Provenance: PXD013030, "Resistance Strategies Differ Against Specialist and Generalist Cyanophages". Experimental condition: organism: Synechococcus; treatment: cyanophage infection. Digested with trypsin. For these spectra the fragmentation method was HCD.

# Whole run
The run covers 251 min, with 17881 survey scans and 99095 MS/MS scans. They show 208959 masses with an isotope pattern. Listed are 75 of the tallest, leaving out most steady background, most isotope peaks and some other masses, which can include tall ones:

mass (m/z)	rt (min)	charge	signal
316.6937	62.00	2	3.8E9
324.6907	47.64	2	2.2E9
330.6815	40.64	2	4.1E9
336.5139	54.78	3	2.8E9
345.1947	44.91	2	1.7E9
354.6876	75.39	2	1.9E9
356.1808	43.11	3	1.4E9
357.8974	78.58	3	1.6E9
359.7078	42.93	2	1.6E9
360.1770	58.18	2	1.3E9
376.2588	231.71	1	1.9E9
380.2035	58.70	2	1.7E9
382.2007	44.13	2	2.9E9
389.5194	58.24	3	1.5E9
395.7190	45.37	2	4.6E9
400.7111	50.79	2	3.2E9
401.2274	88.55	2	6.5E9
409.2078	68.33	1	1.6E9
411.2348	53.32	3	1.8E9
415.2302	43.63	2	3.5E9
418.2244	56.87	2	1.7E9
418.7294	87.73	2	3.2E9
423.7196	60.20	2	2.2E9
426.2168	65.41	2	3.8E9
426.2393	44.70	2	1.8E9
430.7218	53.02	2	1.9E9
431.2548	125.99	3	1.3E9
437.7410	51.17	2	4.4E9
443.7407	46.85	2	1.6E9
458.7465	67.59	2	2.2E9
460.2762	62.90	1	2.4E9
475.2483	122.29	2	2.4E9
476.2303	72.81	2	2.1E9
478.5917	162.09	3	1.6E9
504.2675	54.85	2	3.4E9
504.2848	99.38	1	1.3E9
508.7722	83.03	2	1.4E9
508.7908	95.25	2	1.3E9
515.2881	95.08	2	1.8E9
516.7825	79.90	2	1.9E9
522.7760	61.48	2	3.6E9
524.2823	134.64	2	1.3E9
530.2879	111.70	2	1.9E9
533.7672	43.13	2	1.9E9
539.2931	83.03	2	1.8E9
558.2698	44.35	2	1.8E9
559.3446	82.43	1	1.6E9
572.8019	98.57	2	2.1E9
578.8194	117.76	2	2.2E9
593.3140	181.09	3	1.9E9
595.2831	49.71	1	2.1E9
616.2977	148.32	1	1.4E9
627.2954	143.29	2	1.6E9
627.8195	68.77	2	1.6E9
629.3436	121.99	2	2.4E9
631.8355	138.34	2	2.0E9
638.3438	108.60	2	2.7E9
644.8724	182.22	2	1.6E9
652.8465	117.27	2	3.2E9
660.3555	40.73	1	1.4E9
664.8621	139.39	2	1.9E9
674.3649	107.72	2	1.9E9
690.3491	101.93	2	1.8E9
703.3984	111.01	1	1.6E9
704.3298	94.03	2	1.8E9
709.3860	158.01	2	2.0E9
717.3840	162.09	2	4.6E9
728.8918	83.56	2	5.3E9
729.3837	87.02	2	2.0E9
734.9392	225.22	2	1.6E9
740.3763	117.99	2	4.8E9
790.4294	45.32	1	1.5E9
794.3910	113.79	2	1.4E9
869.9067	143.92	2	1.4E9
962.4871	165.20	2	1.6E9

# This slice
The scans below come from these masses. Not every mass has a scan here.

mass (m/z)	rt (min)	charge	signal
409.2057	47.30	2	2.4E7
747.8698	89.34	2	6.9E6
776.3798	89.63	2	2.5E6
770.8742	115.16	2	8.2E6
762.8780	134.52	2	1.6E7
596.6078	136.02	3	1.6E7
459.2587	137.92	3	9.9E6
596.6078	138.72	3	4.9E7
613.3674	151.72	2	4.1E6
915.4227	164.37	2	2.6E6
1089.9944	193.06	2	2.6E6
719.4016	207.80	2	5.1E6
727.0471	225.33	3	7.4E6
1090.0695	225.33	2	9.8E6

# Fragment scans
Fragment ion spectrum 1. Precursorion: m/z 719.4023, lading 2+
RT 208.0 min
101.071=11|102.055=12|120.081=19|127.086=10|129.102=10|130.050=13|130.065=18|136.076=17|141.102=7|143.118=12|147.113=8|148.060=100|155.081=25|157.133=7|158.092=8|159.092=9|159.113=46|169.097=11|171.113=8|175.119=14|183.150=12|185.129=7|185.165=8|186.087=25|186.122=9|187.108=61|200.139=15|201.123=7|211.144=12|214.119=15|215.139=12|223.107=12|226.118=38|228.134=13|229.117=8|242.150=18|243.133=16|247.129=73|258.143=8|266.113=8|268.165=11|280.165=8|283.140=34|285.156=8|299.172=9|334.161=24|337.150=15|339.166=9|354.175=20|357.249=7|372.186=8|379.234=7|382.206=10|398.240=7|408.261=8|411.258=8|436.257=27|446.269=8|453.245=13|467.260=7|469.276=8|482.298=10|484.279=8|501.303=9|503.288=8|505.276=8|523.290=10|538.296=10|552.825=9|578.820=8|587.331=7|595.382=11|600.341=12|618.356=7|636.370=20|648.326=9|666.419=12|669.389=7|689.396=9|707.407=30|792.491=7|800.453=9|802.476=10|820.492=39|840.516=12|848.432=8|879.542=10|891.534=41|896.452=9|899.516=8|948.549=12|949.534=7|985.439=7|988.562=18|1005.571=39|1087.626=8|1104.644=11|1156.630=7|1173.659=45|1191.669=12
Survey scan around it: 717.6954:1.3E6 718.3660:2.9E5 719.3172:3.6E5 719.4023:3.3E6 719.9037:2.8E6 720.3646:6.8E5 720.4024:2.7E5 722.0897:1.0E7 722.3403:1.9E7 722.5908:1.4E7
Plausible peptides: {"GPAPLSLALANVSVE": "98%"}
Interpreted peaks:
y1+	148.060
y2+	247.129
y3+	334.161
b2+	155.081
b3+	226.118
b5+	436.257
b6+	523.290
b7+	636.370
b8+	707.407
b9+	820.492
b10+	891.534
b11+	1005.571
b12+	1104.644
b13+	1191.669
y1-H2O+	130.050
y2-H2O+	229.117
b6-H2O+	505.276
b7-H2O+	618.356
b8-H2O+	689.396
b9-H2O+	802.476
b13-H2O+	1173.659
a2+	127.086
a5+	408.261
int. PA-CO	141.102
int. LA-CO	157.133
int. AN-CO	158.092
int. VS-CO	159.113
int. PA	169.097
int. PL-CO	183.150
int. LA	185.129
int. AN	186.087
int. NV-CO	186.122
int. VS	187.108
int. LS	201.123
int. PL	211.144
int. NV	214.119
int. ANV	285.156
int. LAN	299.172
int. ANVS	372.186
int. PAPL	379.234
int. LANV	398.240
int. PLSL	411.258
int. PLSLA	482.298
int. PLSLAL	595.382
imm E	102.055

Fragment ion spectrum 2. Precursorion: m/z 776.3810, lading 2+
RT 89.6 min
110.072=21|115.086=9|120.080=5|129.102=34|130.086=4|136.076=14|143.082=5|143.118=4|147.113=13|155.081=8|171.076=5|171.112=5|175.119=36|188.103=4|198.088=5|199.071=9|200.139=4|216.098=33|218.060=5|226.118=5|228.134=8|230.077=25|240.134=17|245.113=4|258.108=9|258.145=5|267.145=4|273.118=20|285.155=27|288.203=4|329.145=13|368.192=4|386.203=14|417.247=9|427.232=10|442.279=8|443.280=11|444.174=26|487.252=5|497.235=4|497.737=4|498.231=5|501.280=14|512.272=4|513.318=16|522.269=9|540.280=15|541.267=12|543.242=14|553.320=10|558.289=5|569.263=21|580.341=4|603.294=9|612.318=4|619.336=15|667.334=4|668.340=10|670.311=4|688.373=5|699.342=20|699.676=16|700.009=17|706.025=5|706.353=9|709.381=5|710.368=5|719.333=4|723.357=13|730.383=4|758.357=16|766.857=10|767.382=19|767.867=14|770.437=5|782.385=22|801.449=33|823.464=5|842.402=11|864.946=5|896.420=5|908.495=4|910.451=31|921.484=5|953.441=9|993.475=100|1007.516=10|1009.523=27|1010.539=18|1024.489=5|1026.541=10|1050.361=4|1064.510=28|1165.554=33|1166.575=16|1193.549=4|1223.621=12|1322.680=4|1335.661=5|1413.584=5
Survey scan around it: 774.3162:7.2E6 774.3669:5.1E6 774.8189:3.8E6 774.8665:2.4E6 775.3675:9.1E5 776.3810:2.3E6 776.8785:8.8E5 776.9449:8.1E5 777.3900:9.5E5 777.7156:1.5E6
Plausible peptides: {"(cam)-GDVDVVQNDGHALR": "75%"}
Interpreted peaks:
y1+	175.119
y2+	288.203
y5+	553.320
y6+	668.340
y7+	782.385
y8+	910.451
y9+	1009.523
y11+	1223.621
y11++	612.318
y12+	1322.680
b2+	230.077
b3+	329.145
b4+	444.174
b5+	543.242
y11-H2O++	603.294
precursor-H2O++	767.382
precursor-NH3++	767.867
imm H	110.072

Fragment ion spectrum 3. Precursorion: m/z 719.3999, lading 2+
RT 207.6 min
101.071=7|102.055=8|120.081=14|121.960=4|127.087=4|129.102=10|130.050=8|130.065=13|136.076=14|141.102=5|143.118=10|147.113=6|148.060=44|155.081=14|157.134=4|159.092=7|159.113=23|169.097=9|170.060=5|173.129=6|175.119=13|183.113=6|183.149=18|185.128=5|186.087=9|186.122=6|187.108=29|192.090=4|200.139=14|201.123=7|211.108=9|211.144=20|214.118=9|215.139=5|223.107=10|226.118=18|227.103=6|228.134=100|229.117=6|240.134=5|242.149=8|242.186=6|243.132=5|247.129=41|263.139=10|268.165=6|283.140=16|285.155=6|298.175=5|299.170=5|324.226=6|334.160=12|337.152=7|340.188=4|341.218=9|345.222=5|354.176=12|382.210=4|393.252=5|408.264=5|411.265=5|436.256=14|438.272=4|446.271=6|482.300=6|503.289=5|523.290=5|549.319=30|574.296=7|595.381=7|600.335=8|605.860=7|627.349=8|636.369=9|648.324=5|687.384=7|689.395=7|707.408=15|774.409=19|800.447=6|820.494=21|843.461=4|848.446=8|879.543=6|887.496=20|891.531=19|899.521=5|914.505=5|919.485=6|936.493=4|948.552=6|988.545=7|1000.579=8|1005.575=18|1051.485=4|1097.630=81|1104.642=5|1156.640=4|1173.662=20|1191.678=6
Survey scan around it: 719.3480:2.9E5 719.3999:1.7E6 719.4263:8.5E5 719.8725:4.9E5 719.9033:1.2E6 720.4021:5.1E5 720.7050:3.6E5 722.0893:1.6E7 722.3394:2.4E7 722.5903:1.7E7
Same precursor as scan 1 and at about the same time. Recurring here: scan 1's b9+, b10+, b11+, b12+, b13+, y1+, y2+ and y3+.
Plausible peptides: {"GPAPLSLALANVSVE": "99%"}
Interpreted peaks:
y1+	148.060
y2+	247.129
y3+	334.160
b2+	155.081
b3+	226.118
b5+	436.256
b6+	523.290
b7+	636.369
b8+	707.408
b9+	820.494
b10+	891.531
b11+	1005.575
b12+	1104.642
b13+	1191.678
y1-H2O+	130.050
y2-H2O+	229.117
y11-H2O+	1097.630
b8-H2O+	689.395
b11-NH3+	988.545
b13-H2O+	1173.662
a2+	127.087
int. ANV	285.155
int. PLS	298.175
int. LAN	299.170
int. PLSLA	482.300
int. PLSLAL	595.381
imm E	102.055

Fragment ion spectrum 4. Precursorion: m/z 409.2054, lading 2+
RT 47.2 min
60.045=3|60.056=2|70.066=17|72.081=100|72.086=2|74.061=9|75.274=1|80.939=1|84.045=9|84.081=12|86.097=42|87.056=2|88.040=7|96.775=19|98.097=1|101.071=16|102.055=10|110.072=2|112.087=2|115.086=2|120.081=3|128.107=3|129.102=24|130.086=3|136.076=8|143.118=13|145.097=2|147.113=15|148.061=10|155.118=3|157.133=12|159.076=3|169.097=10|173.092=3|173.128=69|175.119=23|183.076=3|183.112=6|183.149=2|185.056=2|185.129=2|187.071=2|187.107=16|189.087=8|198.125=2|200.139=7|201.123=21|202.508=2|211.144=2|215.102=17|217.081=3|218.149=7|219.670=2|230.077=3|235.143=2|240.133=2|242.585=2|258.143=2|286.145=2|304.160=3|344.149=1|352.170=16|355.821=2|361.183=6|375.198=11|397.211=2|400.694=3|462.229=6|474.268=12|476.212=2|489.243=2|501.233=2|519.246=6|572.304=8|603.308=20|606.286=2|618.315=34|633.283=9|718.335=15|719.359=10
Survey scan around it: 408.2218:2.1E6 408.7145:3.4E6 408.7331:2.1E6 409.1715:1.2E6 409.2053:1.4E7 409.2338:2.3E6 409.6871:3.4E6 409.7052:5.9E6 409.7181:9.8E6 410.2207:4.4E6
Plausible peptides: {"VDEVAER": "99%"}
Interpreted peaks:
y1+	175.119
y2+	304.160
y3+	375.198
y4+	474.268
y5+	603.308
y6+	718.335
b2+	215.102
a2+	187.107
precursor-NH3++	400.694
imm V	72.081
imm E-H2O	84.045
imm D	88.040
imm E	102.055
imm R-NH3	112.087

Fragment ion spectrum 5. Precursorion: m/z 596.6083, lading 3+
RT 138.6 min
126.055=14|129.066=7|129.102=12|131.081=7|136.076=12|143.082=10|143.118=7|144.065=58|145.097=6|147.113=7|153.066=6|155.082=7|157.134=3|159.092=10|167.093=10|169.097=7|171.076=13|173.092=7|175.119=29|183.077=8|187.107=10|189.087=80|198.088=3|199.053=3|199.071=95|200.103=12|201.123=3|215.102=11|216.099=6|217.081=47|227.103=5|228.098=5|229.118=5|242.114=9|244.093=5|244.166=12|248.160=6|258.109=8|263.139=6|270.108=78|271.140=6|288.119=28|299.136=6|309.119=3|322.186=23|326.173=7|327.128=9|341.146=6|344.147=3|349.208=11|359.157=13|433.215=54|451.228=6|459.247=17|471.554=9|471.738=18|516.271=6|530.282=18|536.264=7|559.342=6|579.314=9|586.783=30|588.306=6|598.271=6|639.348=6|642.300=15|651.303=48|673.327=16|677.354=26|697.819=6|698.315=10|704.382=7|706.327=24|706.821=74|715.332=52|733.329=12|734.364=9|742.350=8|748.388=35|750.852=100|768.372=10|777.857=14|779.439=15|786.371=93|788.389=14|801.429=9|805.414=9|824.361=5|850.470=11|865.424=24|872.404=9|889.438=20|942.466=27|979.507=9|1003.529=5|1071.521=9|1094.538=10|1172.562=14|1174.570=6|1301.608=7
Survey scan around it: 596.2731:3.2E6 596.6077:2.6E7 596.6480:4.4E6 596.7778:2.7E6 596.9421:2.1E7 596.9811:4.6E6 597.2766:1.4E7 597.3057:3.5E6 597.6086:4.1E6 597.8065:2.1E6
Plausible peptides: {"DTAAQETEH(cam)AFAHFR": "75%"}
Interpreted peaks:
y1+	175.119
y2+	322.186
y3+	459.247
y4+	530.282
y5+	677.354
y6+	748.388
y7+	942.466
y7++	471.738
y8+	1071.521
y8++	536.264
y9+	1172.562
y9++	586.783
y10+	1301.608
y10++	651.303
y11++	715.332
y12++	750.852
y13++	786.371
b2+	217.081
b3+	288.119
b4+	359.157
y10-H2O++	642.300
y11-H2O++	706.327
y11-NH3++	706.821
y13-NH3++	777.857
b2-H2O+	199.071
b3-H2O+	270.108
b4-H2O+	341.146
a2+	189.087
int. AA	143.082
int. TA-CO	145.097
int. TA-H2O	155.082
int. TA	173.092
int. AQ	200.103
int. QE	258.109
int. AAQ	271.140

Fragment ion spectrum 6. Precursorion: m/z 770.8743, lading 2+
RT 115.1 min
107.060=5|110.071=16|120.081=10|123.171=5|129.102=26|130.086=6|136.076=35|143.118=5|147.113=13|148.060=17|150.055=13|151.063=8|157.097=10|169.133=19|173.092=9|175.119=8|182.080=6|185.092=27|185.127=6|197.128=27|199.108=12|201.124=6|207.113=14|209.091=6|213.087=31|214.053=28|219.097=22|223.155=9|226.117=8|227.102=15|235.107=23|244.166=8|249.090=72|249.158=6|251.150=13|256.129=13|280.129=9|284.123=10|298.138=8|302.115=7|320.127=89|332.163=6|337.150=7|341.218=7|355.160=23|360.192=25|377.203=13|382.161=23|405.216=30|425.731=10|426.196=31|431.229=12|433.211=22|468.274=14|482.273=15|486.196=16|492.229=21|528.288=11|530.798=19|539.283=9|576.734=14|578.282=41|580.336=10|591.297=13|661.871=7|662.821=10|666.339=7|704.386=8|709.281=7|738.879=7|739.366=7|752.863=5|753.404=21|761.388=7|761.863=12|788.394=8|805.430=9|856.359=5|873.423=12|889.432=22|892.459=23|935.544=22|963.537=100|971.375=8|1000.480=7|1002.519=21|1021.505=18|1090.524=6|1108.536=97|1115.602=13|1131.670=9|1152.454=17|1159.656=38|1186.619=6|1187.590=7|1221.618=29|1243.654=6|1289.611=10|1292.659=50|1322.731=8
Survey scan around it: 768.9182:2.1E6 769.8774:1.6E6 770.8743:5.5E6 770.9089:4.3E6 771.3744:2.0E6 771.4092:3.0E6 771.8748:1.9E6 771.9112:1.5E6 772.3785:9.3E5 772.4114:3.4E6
Plausible peptides: {"TM(ox)AISESTLVDTEK": "99%"}
Interpreted peaks:
y1+	147.113
y3+	377.203
y4+	492.229
y5+	591.297
y6+	704.386
y7+	805.430
y8+	892.459
y9+	1021.505
y10+	1108.536
y11+	1221.618
y12+	1292.659
b2+	249.090
b3+	320.127
b4+	433.211
y1-H2O+	129.102
y1-NH3+	130.086
y10-H2O+	1090.524
b2-CH4SO+	185.092
b3-CH4SO+	256.129
b3-H2O+	302.115
a4+	405.216
precursor-CH4SO++	738.879
precursor-H2O++	761.863
int. M(ox)AI	332.163

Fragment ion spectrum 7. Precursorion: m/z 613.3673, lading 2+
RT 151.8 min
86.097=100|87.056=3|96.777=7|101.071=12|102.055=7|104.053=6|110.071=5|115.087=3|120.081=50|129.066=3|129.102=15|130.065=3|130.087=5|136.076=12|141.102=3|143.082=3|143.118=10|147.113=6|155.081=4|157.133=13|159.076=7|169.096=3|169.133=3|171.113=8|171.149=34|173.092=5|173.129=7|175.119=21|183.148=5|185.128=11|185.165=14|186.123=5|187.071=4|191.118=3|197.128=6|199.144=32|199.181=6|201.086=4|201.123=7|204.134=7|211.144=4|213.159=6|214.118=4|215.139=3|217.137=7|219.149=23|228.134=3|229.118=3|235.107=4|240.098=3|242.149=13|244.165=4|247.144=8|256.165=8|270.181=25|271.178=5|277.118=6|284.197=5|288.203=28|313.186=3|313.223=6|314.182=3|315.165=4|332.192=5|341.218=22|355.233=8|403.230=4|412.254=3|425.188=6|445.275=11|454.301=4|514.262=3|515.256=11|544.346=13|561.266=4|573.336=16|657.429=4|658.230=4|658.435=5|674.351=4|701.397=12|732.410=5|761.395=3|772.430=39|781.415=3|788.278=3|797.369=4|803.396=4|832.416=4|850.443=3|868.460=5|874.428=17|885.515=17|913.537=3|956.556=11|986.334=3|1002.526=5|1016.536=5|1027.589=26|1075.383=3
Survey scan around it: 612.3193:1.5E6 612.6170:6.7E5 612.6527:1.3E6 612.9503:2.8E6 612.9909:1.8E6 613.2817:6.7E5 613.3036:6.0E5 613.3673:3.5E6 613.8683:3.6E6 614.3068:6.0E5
Plausible peptides: {"VVAAIAQGLDIR": "99%"}
Interpreted peaks:
y1+	175.119
y2+	288.203
y3+	403.230
y5+	573.336
y6+	701.397
y7+	772.430
y8+	885.515
y9+	956.556
y10+	1027.589
b2+	199.144
b3+	270.181
b4+	341.218
b5+	454.301
y2-NH3+	271.178
a2+	171.149
a4+	313.223
int. AA-CO	115.087
int. AA	143.082
int. VA-CO	143.118
int. AI-CO	157.133
int. VA	171.113
int. AI	185.128
int. LD-CO	201.123
int. LD	229.118
int. VAA	242.149
int. AAI	256.165
int. IAQ	313.186
int. VAAI	355.233
imm L/I	86.097
imm Q	101.071

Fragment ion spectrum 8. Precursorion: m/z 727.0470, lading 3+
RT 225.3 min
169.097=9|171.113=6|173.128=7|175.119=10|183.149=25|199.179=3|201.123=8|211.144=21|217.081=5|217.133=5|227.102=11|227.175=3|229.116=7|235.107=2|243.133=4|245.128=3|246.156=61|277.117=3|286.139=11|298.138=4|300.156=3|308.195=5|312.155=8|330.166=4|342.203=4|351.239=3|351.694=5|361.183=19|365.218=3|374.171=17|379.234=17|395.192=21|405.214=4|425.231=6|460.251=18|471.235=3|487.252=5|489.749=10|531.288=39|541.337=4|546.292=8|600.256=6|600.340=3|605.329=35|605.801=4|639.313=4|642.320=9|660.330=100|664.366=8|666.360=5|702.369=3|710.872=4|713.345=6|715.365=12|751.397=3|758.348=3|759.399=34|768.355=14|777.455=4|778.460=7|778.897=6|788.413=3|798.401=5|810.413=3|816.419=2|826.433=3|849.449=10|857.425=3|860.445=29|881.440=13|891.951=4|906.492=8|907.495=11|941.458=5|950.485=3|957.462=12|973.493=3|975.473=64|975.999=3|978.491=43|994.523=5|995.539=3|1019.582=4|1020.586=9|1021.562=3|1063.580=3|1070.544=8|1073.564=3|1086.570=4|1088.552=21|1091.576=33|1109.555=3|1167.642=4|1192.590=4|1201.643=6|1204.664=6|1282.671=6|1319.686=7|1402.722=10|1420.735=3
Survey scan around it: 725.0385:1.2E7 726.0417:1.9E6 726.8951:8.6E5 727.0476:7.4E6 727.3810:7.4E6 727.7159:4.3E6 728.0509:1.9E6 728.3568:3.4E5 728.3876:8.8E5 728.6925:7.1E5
Plausible peptides: {"PLPAPEPFELLDTVEAVDAR": "99%"}
Interpreted peaks:
y1+	175.119
y2+	246.156
y3+	361.183
y4+	460.251
y5+	531.288
y6+	660.330
y7+	759.399
y8+	860.445
y9+	975.473
y10+	1088.552
y11+	1201.643
b2+	211.144
b3+	308.195
b4+	379.234
b6+	605.329
b8+	849.449
b9+	978.491
b10+	1091.576
b11+	1204.664
b12+	1319.686
b13+	1420.735
y6-H2O+	642.320
y9-H2O+	957.462
y10-H2O+	1070.544
y14-H2O++	778.897
y16-H2O++	891.951
y18-H2O++	975.999
b10-H2O+	1073.564
b13-H2O+	1402.722
a2+	183.149
a4+	351.239
a10+	1063.580
int. PA	169.097
int. AV	171.113
int. TV-CO	173.128
int. LL-CO	199.179
int. TV	201.123
int. DT	217.081
int. PF-CO	217.133
int. PE	227.102
int. LL	227.175
int. LD	229.116
int. EL	243.133
int. PF	245.128
int. FE	277.117
int. AVD	286.139
int. APE	298.138
int. VEA	300.156
int. LDT-H2O	312.155
int. LDT	330.166
int. LLD	342.203
int. EPF	374.171
int. PAPE	395.192
int. PFEL	487.252
int. PFELL	600.340
int. PAPEPF	639.313
int. PEPFEL	713.345
int. PFELLD	715.365

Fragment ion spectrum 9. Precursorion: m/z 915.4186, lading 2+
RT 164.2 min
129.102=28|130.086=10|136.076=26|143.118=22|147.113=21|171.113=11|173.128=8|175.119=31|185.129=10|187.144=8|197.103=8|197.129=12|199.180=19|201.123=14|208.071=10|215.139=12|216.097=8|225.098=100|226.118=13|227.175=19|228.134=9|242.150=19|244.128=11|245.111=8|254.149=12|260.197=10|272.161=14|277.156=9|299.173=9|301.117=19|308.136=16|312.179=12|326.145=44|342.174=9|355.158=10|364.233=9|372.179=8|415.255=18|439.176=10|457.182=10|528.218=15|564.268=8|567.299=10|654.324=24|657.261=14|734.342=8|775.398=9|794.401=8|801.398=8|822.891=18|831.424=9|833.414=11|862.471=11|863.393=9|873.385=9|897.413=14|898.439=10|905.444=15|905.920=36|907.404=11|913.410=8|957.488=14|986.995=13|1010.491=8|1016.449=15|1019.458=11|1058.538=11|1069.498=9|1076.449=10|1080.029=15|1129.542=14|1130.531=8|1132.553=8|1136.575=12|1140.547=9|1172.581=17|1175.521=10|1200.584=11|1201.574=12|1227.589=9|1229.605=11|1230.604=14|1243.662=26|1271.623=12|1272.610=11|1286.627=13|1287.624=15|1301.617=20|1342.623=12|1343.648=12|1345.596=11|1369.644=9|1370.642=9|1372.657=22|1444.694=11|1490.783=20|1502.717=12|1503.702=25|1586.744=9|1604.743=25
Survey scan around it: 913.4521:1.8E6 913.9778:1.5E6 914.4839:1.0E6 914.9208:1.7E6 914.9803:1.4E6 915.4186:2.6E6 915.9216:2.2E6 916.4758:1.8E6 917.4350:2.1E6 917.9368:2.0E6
Plausible peptides: {"SHTMAENTGFVSC(cam)FLK isolated at M+1": "99%"}
Interpreted peaks:
y1+	147.113
y2+	260.197
y4+	567.299
y5+	654.324
y8+	957.488
y9+	1058.538
y10+	1172.581
y11+	1301.617
y12+	1372.657
y13+	1503.702
y14+	1604.743
b2+	225.098
b3+	326.145
b4+	457.182
b5+	528.218
b6+	657.261
b10+	1076.449
b11+	1175.521
y1-H2O+	129.102
y1-NH3+	130.086
y14-H2O+	1586.744
b3-H2O+	308.136
b4-H2O+	439.176
a2+	197.103
precursor-H2O++	905.920

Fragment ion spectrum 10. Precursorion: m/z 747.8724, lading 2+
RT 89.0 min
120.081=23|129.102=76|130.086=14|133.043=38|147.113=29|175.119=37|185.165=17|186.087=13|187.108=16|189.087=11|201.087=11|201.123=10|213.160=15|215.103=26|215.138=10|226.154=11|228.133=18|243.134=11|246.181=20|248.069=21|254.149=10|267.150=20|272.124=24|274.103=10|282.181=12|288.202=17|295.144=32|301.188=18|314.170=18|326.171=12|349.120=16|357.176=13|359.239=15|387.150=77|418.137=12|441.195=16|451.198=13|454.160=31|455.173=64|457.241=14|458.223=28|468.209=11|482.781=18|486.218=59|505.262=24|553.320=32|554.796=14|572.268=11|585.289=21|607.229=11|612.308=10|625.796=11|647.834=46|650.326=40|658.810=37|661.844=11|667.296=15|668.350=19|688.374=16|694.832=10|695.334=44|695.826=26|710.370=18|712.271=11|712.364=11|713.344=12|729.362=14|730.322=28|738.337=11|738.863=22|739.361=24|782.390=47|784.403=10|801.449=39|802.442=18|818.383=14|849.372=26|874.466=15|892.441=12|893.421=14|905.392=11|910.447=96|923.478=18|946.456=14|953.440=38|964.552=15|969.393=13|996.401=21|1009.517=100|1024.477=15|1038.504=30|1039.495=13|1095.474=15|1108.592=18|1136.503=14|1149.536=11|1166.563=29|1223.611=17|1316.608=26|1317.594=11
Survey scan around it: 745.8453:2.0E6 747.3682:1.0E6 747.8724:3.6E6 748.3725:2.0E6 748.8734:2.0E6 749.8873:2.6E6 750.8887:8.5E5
Plausible peptides: {"GDVDVVQNDGHALR": "90%"}
Interpreted peaks:
y1+	175.119
y2+	288.202
y3+	359.239
y5+	553.320
y6+	668.350
y7+	782.390
y8+	910.447
y9+	1009.517
y9++	505.262
y10+	1108.592
y10++	554.796
y11+	1223.611
y11++	612.308
y12++	661.844
b3+	272.124
b4+	387.150
b5+	486.218
b6+	585.289
b7+	713.344
b11+	1136.503
y8-H2O+	892.441
y8-NH3+	893.421
b5-H2O+	468.209
b7-H2O+	695.334
a5+	458.223
precursor-H2O++	738.863
precursor-NH3++	739.361
int. VDV	314.170

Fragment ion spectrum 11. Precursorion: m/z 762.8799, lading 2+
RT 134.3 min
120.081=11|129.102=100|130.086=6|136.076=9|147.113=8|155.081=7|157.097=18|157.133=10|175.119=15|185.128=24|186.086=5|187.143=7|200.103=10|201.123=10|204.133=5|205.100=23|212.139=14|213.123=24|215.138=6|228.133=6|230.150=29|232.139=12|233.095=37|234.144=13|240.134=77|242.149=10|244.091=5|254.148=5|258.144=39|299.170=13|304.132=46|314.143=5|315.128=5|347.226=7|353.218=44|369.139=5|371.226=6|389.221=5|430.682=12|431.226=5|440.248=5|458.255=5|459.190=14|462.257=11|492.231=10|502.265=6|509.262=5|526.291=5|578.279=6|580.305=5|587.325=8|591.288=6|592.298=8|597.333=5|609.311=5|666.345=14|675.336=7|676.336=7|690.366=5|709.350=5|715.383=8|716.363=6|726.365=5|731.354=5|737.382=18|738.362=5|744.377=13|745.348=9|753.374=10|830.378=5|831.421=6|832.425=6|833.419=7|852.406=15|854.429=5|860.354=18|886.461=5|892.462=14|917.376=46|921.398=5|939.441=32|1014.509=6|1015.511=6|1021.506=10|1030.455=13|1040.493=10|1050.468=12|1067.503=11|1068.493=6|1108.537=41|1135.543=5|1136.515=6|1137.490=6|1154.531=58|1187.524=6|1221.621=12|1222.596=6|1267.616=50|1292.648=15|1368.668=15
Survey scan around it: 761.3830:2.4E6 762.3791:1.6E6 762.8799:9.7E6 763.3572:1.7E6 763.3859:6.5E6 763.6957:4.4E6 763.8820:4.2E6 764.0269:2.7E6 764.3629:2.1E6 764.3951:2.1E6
Relative to scan 6, this peptide measures about 15.99 Da lighter. The peaks in common include scan 6's y1+, y4+, y8+, y9+, y10+, y11+ and y12+. Moved by the same mass: scan 6's b2+ to 233.095, b3+ to 304.132.
Plausible peptides: {"TMAISESTLVDTEK": "99%"}
Interpreted peaks:
y1+	147.113
y4+	492.231
y8+	892.462
y9+	1021.506
y10+	1108.537
y11+	1221.621
y12+	1292.648
b2+	233.095
b3+	304.132
y1-H2O+	129.102
y1-NH3+	130.086
y2-H2O+	258.144
b10-H2O+	1015.511
a2+	205.100

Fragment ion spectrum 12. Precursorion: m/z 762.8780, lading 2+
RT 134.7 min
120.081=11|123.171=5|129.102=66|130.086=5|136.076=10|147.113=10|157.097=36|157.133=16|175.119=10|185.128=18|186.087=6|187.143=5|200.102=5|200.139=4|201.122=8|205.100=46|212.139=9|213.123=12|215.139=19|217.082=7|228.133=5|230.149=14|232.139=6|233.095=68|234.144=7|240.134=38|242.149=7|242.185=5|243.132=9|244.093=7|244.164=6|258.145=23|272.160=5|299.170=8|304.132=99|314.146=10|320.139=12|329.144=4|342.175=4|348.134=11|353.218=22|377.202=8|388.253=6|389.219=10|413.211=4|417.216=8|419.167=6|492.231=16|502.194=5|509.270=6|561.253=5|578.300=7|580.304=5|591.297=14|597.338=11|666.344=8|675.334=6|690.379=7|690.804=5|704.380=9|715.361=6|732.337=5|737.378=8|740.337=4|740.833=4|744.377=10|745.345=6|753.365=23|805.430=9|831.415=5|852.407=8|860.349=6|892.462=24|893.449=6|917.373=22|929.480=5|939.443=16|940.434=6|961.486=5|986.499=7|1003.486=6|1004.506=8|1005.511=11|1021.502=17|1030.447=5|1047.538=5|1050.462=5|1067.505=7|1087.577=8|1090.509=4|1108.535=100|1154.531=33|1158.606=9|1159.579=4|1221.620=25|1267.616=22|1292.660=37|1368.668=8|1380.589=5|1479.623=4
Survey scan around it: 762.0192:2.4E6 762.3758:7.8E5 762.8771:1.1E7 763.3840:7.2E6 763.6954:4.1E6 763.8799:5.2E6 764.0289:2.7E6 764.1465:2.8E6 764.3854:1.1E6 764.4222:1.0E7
The same precursor as scan 11 and at about the same time. The peaks in common include scan 11's b3+, y1+, y4+, y8+, y9+, y10+, y11+ and y12+.
Plausible peptides: {"TMAISESTLVDTEK": "99%"}
Interpreted peaks:
y1+	147.113
y3+	377.202
y4+	492.231
y5+	591.297
y6+	704.380
y7+	805.430
y8+	892.462
y9+	1021.502
y10+	1108.535
y11+	1221.620
y12+	1292.660
b2+	233.095
b3+	304.132
b4+	417.216
y1-H2O+	129.102
y1-NH3+	130.086
y2-H2O+	258.145
y9-H2O+	1003.486
a2+	205.100
a4+	389.219
int. AIS	272.160

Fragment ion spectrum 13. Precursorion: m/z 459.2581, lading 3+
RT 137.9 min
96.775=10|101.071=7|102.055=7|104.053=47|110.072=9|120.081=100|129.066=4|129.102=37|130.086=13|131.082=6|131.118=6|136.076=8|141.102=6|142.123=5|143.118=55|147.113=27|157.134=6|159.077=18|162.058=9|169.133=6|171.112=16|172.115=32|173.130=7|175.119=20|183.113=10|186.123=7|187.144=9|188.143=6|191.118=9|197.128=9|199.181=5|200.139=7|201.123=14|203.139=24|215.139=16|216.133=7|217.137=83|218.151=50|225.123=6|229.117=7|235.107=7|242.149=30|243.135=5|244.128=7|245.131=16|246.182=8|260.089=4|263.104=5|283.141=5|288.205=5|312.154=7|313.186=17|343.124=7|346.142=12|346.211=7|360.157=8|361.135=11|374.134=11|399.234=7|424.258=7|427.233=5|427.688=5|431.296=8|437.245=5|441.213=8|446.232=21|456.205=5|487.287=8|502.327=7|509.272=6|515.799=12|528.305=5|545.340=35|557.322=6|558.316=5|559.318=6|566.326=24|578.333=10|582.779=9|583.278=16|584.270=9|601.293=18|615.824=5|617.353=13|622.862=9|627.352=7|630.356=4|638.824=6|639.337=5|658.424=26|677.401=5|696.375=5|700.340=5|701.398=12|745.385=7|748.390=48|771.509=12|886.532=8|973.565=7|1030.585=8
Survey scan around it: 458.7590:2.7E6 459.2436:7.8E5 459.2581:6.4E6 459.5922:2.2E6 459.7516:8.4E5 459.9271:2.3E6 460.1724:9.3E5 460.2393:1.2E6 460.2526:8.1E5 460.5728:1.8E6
Plausible peptides: {"MLTGSDLLNK(cam)VK": "90%"}
Interpreted peaks:
y1+	147.113
y2+	246.182
y3+	431.296
y4+	545.340
y5+	658.424
y6+	771.509
y7+	886.532
y8+	973.565
y8++	487.287
y9+	1030.585
y9++	515.799
y10++	566.326
y11++	622.862
b2+	245.131
y1-H2O+	129.102
y1-NH3+	130.086
y10-H2O++	557.322
b7-H2O+	700.340
a2+	217.137
int. GSD	260.089
int. TGSD	361.135
int. NK(cam)V	399.234
imm M	104.053

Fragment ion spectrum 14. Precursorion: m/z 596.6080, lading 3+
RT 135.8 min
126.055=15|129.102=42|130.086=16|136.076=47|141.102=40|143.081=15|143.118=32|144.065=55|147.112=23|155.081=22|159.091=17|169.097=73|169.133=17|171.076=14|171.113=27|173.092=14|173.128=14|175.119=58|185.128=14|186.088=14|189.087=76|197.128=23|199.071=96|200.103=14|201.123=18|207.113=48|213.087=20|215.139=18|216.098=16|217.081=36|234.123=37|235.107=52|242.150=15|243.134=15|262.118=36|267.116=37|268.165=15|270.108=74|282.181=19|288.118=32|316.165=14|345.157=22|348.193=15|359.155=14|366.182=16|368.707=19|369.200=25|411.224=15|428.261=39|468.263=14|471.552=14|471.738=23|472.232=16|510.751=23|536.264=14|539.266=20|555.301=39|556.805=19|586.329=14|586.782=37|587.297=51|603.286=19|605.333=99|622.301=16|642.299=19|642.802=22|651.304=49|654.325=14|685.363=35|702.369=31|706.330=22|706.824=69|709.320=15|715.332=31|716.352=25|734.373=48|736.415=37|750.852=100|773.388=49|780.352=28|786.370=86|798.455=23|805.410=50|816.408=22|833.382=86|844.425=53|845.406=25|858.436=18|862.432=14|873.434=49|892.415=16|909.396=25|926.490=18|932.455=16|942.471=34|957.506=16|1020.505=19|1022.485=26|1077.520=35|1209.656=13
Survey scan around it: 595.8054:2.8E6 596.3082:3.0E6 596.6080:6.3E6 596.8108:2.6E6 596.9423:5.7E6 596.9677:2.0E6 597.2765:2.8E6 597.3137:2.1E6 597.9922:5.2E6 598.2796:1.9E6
Plausible peptides: {"DTAAQETEHAFAH(cam)FR": "70%"}
Interpreted peaks:
y1+	175.119
y5+	734.373
y6+	805.410
y7+	942.471
y7++	471.738
y8++	536.264
y9++	586.782
y10++	651.304
y11++	715.332
y12++	750.852
y13++	786.370
b2+	217.081
b3+	288.118
b4+	359.155
y10-H2O++	642.299
y11-H2O++	706.330
y11-NH3++	706.824
b2-H2O+	199.071
b3-H2O+	270.108
a2+	189.087
y10-H2O++ 13C	642.802

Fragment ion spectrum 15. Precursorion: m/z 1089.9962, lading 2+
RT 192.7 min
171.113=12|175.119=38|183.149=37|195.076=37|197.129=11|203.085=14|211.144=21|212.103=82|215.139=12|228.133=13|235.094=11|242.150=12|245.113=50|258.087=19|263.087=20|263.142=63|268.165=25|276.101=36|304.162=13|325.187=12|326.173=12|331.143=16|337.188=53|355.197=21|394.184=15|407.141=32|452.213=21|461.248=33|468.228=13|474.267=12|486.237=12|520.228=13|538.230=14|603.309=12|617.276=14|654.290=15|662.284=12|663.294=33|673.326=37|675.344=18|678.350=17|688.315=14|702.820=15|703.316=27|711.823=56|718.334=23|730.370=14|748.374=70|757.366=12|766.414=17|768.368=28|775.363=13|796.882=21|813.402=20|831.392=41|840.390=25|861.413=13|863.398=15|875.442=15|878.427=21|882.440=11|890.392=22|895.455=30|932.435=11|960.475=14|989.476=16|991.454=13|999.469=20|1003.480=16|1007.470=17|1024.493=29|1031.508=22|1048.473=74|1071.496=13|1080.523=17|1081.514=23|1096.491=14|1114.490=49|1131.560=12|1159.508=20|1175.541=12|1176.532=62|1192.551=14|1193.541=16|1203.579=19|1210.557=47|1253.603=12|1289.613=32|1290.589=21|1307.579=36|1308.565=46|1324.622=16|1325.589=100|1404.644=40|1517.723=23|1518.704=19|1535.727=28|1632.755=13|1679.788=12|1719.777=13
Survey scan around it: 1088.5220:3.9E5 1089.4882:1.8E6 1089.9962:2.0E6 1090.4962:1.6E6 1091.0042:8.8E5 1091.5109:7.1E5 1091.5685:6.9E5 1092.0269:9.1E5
Plausible peptides: {"MALGSSDLDIQGC(cam)IDEAVER": "90%"}
Interpreted peaks:
y1+	175.119
y2+	304.162
y4+	474.267
y5+	603.309
y6+	718.334
y8+	991.454
y9+	1048.473
y10+	1176.532
y11+	1289.613
y12+	1404.644
y12++	702.820
y13+	1517.723
y14+	1632.755
y15+	1719.777
y17++	932.435
y19++	1024.493
b2+	203.085
b7+	662.284
b8+	775.363
b9+	890.392
b10+	1003.480
y7-H2O+	813.402
y10-NH3+	1159.508
b8-H2O+	757.366
int. ALG	242.150
int. GC(cam)I	331.143

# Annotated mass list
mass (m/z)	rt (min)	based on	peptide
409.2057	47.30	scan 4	VDEVAER
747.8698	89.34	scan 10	GDVDVVQNDGHALR
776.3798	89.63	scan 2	(cam)-GDVDVVQNDGHALR (uncertain)
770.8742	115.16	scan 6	TM(ox)AISESTLVDTEK
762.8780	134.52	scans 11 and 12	TMAISESTLVDTEK
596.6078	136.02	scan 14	DTAAQETEHAFAH(cam)FR (uncertain)
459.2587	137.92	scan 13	MLTGSDLLNK(cam)VK
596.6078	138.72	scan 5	DTAAQETEH(cam)AFAHFR (uncertain)
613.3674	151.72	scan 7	VVAAIAQGLDIR
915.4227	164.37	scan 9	SHTMAENTGFVSC(cam)FLK isolated at M+1
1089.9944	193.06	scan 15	MALGSSDLDIQGC(cam)IDEAVER
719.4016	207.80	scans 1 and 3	GPAPLSLALANVSVE
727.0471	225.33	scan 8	PLPAPEPFELLDTVEAVDAR
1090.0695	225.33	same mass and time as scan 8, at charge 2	PLPAPEPFELLDTVEAVDAR